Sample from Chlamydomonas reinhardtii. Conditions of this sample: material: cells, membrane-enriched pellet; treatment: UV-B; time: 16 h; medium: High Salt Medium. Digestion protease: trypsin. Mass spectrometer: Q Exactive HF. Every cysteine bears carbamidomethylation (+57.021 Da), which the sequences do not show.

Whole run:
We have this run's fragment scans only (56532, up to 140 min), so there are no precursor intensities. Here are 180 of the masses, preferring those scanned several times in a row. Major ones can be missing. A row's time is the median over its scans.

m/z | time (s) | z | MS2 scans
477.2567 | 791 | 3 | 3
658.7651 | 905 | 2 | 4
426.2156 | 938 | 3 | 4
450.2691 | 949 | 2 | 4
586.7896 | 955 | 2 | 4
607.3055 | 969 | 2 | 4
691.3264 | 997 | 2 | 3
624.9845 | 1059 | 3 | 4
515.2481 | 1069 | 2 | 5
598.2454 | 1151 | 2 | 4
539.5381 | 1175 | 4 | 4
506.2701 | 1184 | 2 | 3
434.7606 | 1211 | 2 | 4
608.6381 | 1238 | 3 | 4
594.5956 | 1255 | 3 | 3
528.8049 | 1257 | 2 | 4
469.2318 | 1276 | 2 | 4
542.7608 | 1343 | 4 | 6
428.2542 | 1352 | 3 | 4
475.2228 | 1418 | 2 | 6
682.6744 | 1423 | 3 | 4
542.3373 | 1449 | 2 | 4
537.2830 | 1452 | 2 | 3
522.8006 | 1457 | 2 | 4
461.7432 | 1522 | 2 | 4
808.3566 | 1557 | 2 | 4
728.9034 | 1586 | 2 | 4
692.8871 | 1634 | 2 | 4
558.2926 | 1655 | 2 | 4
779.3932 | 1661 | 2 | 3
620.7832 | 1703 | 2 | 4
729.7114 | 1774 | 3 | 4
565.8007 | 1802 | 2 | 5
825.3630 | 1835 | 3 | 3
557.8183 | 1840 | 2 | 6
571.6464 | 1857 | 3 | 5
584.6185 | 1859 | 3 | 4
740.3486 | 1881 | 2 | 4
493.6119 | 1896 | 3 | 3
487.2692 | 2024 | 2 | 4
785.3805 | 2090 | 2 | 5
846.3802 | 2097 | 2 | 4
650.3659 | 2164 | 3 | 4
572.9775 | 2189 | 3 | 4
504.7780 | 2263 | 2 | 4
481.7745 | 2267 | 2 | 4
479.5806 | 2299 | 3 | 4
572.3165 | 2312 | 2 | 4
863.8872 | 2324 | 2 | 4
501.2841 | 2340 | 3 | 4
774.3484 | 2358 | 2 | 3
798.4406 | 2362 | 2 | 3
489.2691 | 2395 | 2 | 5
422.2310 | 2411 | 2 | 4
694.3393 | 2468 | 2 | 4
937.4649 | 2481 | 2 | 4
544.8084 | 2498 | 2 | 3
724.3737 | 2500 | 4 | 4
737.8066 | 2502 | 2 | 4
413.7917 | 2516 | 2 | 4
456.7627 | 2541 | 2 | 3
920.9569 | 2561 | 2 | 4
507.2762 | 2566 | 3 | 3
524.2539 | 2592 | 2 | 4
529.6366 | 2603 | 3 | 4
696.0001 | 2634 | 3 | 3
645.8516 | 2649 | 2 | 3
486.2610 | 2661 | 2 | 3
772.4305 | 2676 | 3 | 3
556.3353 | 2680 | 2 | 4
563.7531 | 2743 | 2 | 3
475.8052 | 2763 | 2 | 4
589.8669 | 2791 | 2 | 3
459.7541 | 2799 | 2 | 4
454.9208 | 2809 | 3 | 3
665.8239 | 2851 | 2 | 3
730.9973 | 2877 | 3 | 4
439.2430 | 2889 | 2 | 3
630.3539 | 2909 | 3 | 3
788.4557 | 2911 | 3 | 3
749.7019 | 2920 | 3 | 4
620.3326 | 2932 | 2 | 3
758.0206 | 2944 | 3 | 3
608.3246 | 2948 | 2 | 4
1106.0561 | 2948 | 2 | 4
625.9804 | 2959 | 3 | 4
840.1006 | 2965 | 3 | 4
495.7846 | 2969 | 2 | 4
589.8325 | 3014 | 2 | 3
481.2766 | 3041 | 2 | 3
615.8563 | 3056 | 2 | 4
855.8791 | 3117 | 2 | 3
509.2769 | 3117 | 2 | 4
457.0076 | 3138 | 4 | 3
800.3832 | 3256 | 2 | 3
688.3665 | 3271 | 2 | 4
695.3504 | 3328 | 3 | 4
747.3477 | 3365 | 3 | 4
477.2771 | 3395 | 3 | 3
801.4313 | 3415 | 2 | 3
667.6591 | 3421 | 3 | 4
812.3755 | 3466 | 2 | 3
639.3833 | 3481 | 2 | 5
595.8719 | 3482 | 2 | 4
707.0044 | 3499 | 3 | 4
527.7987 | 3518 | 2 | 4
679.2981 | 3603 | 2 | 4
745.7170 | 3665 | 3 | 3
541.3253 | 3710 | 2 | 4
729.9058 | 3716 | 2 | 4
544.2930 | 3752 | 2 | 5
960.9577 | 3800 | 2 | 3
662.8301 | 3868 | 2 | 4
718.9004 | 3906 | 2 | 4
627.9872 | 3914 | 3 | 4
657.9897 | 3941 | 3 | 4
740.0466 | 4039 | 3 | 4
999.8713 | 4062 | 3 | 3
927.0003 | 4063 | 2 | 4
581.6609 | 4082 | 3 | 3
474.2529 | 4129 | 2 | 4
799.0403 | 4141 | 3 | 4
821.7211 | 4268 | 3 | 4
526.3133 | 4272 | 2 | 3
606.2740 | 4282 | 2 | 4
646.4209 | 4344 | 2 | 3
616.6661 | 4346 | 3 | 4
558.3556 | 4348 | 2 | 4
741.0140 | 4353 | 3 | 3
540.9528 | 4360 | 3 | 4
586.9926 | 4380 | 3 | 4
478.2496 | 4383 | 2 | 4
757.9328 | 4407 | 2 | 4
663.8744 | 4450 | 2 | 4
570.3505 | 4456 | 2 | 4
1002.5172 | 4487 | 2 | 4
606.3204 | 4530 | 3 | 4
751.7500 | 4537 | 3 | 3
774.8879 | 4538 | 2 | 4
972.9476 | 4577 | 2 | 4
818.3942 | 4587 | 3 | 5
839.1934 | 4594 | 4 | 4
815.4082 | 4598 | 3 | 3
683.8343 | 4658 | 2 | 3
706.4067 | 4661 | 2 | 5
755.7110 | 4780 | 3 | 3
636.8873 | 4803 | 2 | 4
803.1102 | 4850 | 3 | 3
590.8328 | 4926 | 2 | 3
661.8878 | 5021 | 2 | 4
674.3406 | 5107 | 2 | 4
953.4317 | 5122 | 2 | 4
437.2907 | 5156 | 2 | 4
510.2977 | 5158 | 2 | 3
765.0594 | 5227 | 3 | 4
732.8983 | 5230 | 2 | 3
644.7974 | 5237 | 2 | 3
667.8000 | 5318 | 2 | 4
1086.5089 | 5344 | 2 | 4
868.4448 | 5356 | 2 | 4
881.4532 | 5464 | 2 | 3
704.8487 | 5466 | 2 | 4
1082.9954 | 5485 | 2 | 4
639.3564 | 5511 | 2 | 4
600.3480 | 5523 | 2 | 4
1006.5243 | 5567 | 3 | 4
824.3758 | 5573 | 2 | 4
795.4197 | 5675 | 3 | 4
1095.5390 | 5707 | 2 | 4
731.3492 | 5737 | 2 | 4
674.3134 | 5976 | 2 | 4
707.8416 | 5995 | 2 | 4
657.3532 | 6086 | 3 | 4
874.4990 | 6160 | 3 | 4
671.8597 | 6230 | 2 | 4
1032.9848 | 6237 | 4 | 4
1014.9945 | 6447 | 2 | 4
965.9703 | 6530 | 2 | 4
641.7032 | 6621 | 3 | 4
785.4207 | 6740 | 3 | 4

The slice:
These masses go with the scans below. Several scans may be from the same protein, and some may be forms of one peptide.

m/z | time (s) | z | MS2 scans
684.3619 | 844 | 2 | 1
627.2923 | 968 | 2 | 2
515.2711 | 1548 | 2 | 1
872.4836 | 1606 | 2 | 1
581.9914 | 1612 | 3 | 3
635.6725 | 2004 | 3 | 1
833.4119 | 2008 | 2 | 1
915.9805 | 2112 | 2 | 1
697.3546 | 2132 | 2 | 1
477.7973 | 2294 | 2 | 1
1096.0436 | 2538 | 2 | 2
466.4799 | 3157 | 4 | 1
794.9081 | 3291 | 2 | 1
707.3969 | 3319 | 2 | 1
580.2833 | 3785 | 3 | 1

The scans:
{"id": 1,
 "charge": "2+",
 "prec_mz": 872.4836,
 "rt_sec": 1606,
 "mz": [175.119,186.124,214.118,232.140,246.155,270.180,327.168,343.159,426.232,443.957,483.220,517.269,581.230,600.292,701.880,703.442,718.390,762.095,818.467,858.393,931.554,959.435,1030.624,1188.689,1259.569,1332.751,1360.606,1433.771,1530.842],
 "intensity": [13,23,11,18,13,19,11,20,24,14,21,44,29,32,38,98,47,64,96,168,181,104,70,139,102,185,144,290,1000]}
Top hit: NVPTGSSAVIDSTVLRK
Confidence: high, 99%
Alternative assignments: none
Protein: Uncharacterized membrane protein ycf78 (ycf78, P36495)
Identified fragments:
y(6)	703.442
y(7)	818.467
y(8)	931.554
y(9)	1030.624
y(11)	1188.689
y(13)	1332.751
y(14)	1433.771
y(15)	1530.842
b(2)	214.118
a(2)	186.124
int. PTGS	343.159
Probably co-isolated: LGVLTNADTPEDAAEAR, 2+, precursor 871.93. Ions: y(1) 175.119, y(2) 246.155, b(3) 270.180, y(5) 517.269, y(8) 858.393, y(9) 959.435

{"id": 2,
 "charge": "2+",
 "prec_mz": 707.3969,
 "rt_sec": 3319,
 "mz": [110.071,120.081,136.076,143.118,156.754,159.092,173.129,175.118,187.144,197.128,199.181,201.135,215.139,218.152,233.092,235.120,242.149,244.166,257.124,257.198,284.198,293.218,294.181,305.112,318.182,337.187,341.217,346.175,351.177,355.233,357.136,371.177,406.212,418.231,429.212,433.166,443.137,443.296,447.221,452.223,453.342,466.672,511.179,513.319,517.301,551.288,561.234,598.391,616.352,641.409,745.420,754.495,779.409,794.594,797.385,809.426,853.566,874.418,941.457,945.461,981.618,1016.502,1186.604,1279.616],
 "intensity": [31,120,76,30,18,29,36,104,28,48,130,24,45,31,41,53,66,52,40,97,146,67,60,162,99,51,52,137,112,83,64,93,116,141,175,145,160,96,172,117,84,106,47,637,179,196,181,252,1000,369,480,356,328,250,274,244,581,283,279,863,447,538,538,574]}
Top hit: [Formyl]-EFQQVLKPLQR
Confidence: fairly high, 85%
Alternative assignments: none of these (very low, 15%)
Protein: Uncharacterized membrane protein ycf78 (ycf78, P36495)
Identified fragments:
y(1)	175.118
y(4)	513.319
y(5)	641.409
y(6)	754.495
y(7)	853.566
y(8)	981.618
b(2)	305.112
b(3)	433.166
b(4)	561.234
int. QVL	341.217
imm F	120.081

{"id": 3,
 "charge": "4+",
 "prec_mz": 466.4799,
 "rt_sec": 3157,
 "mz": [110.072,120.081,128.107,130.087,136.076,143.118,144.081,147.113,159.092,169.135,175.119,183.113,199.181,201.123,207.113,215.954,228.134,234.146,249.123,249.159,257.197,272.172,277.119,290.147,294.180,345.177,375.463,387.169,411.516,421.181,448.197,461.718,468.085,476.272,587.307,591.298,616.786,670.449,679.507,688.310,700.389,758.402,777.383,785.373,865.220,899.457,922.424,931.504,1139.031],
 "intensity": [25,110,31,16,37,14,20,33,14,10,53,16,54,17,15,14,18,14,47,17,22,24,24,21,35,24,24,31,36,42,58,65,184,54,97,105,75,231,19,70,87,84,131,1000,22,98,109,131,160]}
Top hit: ILFEQFYHPNFHDR
Confidence: fairly high, 90%
Alternative assignments: none
Protein: Uncharacterized membrane protein ycf78 (ycf78, P36495)
Identified fragments:
y(1)	175.119
y(2)	290.147
y(5)	688.310
y(6)	785.373
y(7)	922.424
y(7)++	461.718
y(9)++	616.786
a(2)	199.181
int. FE-CO	249.123
int. FE	277.119
int. FYH	448.197
imm H	110.072
imm F	120.081
imm Y	136.076

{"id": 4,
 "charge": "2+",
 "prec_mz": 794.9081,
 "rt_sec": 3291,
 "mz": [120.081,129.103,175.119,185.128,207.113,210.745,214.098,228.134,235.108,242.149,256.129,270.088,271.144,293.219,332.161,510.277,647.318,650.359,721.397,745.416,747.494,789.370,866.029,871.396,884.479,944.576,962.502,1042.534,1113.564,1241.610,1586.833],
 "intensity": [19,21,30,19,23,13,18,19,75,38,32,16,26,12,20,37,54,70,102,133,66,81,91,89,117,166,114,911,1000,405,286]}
Top hit: YALQAGTYASLGFAR
Confidence: high, 99%
Alternative assignments: none
Protein: Uncharacterized protein (CHLRE_05g244950v5, A8I5F7)
Identified fragments:
y(1)	175.119
y(6)	650.359
y(7)	721.397
y(10)	1042.534
y(11)	1113.564
y(12)	1241.610
b(2)	235.108
a(2)	207.113
int. AL	185.128
int. LQ	242.149
imm F	120.081

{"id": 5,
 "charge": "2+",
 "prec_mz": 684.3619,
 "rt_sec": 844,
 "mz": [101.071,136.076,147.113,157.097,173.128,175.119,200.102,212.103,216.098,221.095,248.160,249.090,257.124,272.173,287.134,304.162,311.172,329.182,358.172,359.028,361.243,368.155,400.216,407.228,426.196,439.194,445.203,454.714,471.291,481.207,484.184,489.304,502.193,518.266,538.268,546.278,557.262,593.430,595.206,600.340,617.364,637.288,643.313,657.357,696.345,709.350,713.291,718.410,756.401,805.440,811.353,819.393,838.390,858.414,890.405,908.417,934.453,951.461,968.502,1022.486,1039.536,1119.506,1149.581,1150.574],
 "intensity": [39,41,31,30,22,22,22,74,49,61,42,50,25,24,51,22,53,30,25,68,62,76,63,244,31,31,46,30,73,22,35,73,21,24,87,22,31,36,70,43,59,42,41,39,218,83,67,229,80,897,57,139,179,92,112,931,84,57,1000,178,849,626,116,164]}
Top hit: LSQAYSTQQLTK
Confidence: high, 99%
Alternative assignments: none
Protein: Uncharacterized membrane protein ycf78 (ycf78, P36495)
Identified fragments:
y(1)	147.113
y(2)	248.160
y(3)	361.243
y(4)	489.304
y(5)	617.364
y(6)	718.410
y(7)	805.440
y(8)	968.502
y(9)	1039.536
b(3)	329.182
b(4)	400.216
y(4)-H2O	471.291
y(5)-NH3	600.340
y(8)-NH3	951.461
y(10)-H2O	1149.581
y(10)-NH3	1150.574
b(3)-H2O	311.172
a(2)	173.128
int. QA	200.102
int. SQ	216.098
int. QQ	257.124
int. SQA	287.134
int. TQQ	358.172
int. STQQ	445.203
imm Q	101.071
imm Y	136.076

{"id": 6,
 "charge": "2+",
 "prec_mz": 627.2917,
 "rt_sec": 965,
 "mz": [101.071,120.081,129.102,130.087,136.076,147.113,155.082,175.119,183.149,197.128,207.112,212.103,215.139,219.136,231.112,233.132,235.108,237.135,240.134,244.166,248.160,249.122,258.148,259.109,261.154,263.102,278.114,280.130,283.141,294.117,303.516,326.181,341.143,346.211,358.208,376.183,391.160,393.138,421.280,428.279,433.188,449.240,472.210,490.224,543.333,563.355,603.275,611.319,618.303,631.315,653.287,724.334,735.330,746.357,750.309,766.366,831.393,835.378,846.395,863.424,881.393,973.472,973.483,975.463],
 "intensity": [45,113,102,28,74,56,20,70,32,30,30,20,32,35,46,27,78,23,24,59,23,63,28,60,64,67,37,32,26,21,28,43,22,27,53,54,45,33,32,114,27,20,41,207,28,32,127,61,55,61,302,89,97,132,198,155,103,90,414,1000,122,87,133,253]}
Top hit: FDQPLYNDNK
Confidence: high, 99%
Alternative assignments: none
Protein: Uncharacterized membrane protein ycf78 (ycf78, P36495)
Identified fragments:
y(1)	147.113
y(2)	261.154
y(3)	376.183
y(4)	490.224
y(5)	653.287
y(6)	766.366
y(7)	863.424
b(2)	263.102
b(3)	391.160
y(1)-H2O	129.102
y(1)-NH3	130.087
y(4)-H2O	472.210
y(7)-NH3	846.395
y(8)-H2O	973.472
a(2)	235.108
int. YN	278.114
int. DQP	341.143
int. YND	393.138
int. PLYND	603.275
imm Q	101.071
imm F	120.081
imm Y	136.076

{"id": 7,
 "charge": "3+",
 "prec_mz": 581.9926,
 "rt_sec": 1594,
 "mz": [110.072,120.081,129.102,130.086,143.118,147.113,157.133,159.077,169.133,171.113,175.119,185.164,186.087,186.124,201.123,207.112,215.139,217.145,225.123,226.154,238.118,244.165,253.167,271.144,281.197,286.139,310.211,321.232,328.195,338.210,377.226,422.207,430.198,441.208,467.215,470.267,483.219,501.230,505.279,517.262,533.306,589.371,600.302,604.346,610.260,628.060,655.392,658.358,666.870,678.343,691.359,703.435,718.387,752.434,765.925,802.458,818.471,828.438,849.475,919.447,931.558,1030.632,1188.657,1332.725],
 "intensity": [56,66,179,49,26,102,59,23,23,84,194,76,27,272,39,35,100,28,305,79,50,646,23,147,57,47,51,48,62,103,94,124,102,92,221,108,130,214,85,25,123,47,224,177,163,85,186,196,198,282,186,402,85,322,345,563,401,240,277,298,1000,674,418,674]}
Same neutral mass as scan 1, in a different charge state and at about the same time. The peaks in common include that scan's y(6), y(7), y(8), y(9) and y(13).
Top hit: NVPTGSSAVIDSTVLRK
Confidence: fairly high, 90%
Alternative assignments: none
Protein: Uncharacterized membrane protein ycf78 (ycf78, P36495)
Identified fragments:
y(1)	147.113
y(6)	703.435
y(7)	818.471
y(8)	931.558
y(9)	1030.632
y(13)	1332.725
y(13)++	666.870
y(15)++	765.925
y(1)-H2O	129.102
y(1)-NH3	130.086
y(13)-NH3++	658.358
a(2)	186.124
int. PTGSSA	501.230

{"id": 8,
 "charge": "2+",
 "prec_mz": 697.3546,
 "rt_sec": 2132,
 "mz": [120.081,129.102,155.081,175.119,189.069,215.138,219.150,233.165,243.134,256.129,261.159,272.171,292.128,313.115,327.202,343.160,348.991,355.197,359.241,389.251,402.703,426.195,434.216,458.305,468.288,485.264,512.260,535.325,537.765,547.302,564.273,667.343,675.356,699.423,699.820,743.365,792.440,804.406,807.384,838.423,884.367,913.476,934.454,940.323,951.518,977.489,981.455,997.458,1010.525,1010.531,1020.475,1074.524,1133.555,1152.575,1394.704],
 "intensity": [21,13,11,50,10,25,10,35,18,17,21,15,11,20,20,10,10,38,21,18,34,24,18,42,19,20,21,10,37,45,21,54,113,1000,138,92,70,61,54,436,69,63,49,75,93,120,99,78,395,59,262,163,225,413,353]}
Top hit: FLLSEHYDTLR
Confidence: fairly high, 90%
Alternative assignments: none
Protein: Uncharacterized membrane protein ycf78 (ycf78, P36495)
Identified fragments:
y(1)	175.119
y(3)	389.251
y(5)	667.343
y(6)	804.406
y(6)++	402.703
y(8)	1020.475
y(9)	1133.555
b(2)	261.159
a(2)	233.165
imm F	120.081

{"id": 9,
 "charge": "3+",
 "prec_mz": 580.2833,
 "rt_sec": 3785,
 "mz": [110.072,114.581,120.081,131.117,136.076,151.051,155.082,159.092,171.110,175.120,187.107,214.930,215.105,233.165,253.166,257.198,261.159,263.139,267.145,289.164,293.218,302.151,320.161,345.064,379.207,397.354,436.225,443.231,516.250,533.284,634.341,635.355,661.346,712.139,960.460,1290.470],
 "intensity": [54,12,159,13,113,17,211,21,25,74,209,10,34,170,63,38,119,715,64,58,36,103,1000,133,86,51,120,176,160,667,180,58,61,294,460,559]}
Top hit: DVLQHWYYTPFNR
Confidence: high, 99%
Alternative assignments: none
Protein: Uncharacterized membrane protein ycf78 (ycf78, P36495)
Identified fragments:
y(1)	175.120
y(2)	289.164
y(3)	436.225
y(4)	533.284
y(4)++	267.145
y(5)	634.341
y(7)	960.460
b(2)	215.105
y(4)-NH3	516.250
a(2)	187.107
int. LQH	379.207
imm H	110.072
imm F	120.081
imm Y	136.076
imm W	159.092

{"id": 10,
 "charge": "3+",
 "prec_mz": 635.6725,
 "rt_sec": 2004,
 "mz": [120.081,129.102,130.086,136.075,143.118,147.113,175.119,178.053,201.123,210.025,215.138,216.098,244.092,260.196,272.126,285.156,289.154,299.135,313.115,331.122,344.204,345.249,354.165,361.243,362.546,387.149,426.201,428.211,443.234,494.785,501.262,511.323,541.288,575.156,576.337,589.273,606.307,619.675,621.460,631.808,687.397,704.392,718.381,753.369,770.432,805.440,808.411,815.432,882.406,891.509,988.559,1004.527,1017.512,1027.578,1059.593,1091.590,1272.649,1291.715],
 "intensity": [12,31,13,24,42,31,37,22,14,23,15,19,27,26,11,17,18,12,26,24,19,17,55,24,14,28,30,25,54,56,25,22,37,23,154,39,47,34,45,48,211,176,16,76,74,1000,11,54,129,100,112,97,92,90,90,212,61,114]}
Top hit: AVNESISLSGIM[Oxidation]PSDKIK
Confidence: fairly high, 90%
Alternative assignments: none
Protein: Uncharacterized membrane protein ycf78 (ycf78, P36495)
Identified fragments:
y(1)	147.113
y(2)	260.196
y(6)	687.397
y(6)++	344.204
y(9)	1004.527
y(10)	1091.590
y(12)	1291.715
b(3)	285.156
y(1)-H2O	129.102
y(1)-NH3	130.086
y(10)-CH4SO	1027.578
a(2)	143.118

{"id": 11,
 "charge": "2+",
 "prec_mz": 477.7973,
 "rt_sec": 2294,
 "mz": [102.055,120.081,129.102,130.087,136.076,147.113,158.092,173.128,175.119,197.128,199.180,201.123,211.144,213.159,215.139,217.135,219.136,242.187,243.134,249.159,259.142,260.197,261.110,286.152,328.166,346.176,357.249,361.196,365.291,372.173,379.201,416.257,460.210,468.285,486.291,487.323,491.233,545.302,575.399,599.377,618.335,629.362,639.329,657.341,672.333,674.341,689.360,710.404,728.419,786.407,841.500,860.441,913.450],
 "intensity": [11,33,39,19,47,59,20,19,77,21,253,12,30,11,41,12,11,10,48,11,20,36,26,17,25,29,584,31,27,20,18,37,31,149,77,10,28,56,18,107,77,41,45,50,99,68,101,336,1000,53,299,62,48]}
Top hit: LIEIEPLK
Confidence: high, 99%
Alternative assignments: none
Protein: Uncharacterized membrane protein ycf78 (ycf78, P36495)
Identified fragments:
y(1)	147.113
y(2)	260.197
y(3)	357.249
y(4)	486.291
y(5)	599.377
y(6)	728.419
y(7)	841.500
y(1)-H2O	129.102
y(1)-NH3	130.087
y(2)-H2O	242.187
y(4)-H2O	468.285
y(6)-H2O	710.404
a(2)	199.180
int. PL	211.144
int. IE-CO	215.139
int. IE	243.134
imm E	102.055

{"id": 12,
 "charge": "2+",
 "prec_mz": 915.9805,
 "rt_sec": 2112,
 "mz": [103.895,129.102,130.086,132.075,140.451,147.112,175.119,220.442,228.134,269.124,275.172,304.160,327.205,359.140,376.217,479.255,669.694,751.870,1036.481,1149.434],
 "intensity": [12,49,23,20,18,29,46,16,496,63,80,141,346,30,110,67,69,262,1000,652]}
Top hit: LNVINQLTNNETTTQK
Confidence: fairly high, 90%
Alternative assignments: none
Protein: Uncharacterized membrane protein ycf78 (ycf78, P36495)
Identified fragments:
y(1)	147.112
y(2)	275.172
y(3)	376.217
y(9)	1036.481
b(2)	228.134
b(3)	327.205
y(1)-H2O	129.102
y(1)-NH3	130.086

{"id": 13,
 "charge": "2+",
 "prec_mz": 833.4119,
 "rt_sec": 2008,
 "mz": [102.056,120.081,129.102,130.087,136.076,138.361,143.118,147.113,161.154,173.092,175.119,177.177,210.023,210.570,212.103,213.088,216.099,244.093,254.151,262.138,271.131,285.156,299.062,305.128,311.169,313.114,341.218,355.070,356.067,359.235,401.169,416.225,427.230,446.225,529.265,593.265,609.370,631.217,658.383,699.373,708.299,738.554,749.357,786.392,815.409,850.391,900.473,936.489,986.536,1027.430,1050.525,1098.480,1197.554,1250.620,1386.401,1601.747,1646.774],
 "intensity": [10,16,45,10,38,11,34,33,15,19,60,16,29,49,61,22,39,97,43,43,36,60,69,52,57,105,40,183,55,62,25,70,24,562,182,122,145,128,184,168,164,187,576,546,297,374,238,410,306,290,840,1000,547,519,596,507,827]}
Top hit: AVNESISLSGIM[Oxidation]PSDK at M+2
Confidence: medium, 65%
Alternative assignments: AVN[Deamidated]ESISLSGIM[Oxidation]PSDK at M+1 (very low, 25%)
A deamidated peptide is hard to tell from a heavier isotope of the unmodified one.
Protein: Uncharacterized membrane protein ycf78 (ycf78, P36495)
Identified fragments, assuming the first:
y(1)	147.113
y(2)	262.138
y(4)	446.225
y(5)	593.265
y(8)	850.391
y(10)	1050.525
y(12)	1250.620
b(3)	285.156
y(1)-H2O	129.102
y(1)-NH3	130.087
a(2)	143.118
imm E	102.056

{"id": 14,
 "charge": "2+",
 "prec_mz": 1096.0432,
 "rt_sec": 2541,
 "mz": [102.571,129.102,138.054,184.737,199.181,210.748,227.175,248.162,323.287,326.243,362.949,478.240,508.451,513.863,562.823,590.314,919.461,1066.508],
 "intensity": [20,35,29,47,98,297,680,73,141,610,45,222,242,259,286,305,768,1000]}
Top hit: ILVMPSNQQNFNNTLDNTK
Confidence: fairly high, 90%
Alternative assignments: none
Protein: Uncharacterized membrane protein ycf78 (ycf78, P36495)
Identified fragments:
y(2)	248.162
y(5)	590.314
y(8)	919.461
y(9)	1066.508
b(2)	227.175
b(3)	326.243
y(1)-H2O	129.102
a(2)	199.181

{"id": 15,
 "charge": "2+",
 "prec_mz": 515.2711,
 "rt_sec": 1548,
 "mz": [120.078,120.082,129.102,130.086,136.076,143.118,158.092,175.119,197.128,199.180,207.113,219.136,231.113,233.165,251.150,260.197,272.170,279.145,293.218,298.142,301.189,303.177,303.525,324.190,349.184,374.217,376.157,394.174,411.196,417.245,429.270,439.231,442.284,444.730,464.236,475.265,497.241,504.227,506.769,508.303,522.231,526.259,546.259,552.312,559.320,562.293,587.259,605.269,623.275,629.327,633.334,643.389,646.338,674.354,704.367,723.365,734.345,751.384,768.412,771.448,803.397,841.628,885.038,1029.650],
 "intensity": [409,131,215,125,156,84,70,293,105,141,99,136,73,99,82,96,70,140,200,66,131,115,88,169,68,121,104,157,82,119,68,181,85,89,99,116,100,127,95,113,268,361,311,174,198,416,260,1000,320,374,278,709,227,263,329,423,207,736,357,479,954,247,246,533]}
Top hit: [Formyl]-IHDQTFLK
Confidence: fairly high, 85%
Alternative assignments: none of these (very low, 15%)
Protein: Uncharacterized membrane protein ycf78 (ycf78, P36495)
Identified fragments:
y(2)	260.197
y(6)	751.384
y(7)++	444.730
b(2)	279.145
b(3)	394.174
b(4)	522.231
b(5)	623.275
y(1)-H2O	129.102
y(1)-NH3	130.086
b(3)-H2O	376.157
b(4)-H2O	504.227
b(5)-H2O	605.269
a(2)	251.150
imm F	120.082

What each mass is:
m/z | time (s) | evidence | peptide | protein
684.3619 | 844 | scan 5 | LSQAYSTQQLTK | ycf78
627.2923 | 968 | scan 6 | FDQPLYNDNK | ycf78
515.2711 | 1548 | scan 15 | [Formyl]-IHDQTFLK | ycf78
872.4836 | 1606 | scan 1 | NVPTGSSAVIDSTVLRK | ycf78
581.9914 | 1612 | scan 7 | NVPTGSSAVIDSTVLRK | ycf78
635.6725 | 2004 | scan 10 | AVNESISLSGIM[Oxidation]PSDKIK | ycf78
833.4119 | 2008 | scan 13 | AVNESISLSGIM[Oxidation]PSDK at M+2 (uncertain) | ycf78
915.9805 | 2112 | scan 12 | LNVINQLTNNETTTQK | ycf78
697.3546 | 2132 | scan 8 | FLLSEHYDTLR | ycf78
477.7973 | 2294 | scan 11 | LIEIEPLK | ycf78
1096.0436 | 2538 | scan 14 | ILVMPSNQQNFNNTLDNTK | ycf78
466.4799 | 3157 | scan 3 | ILFEQFYHPNFHDR | ycf78
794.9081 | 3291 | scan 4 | YALQAGTYASLGFAR | Uncharacterized protein (A8I5F7)
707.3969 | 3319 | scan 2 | [Formyl]-EFQQVLKPLQR | ycf78
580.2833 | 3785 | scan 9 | DVLQHWYYTPFNR | ycf78

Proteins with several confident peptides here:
- Scans 1, 2, 3, 5, 6, 7, 8, 9, 10, 11, 12, 13, 14 and 15: 13 peptides of Uncharacterized membrane protein ycf78 (ycf78, P36495). These scans cover residues 23-30, 475-488, 756-774, 827-839, 872-882, 937-946, 1063-1070, 1136-1153, 1175-1190, 1296-1312, 1893-1903 and 1968-1979 of its 1995 residues.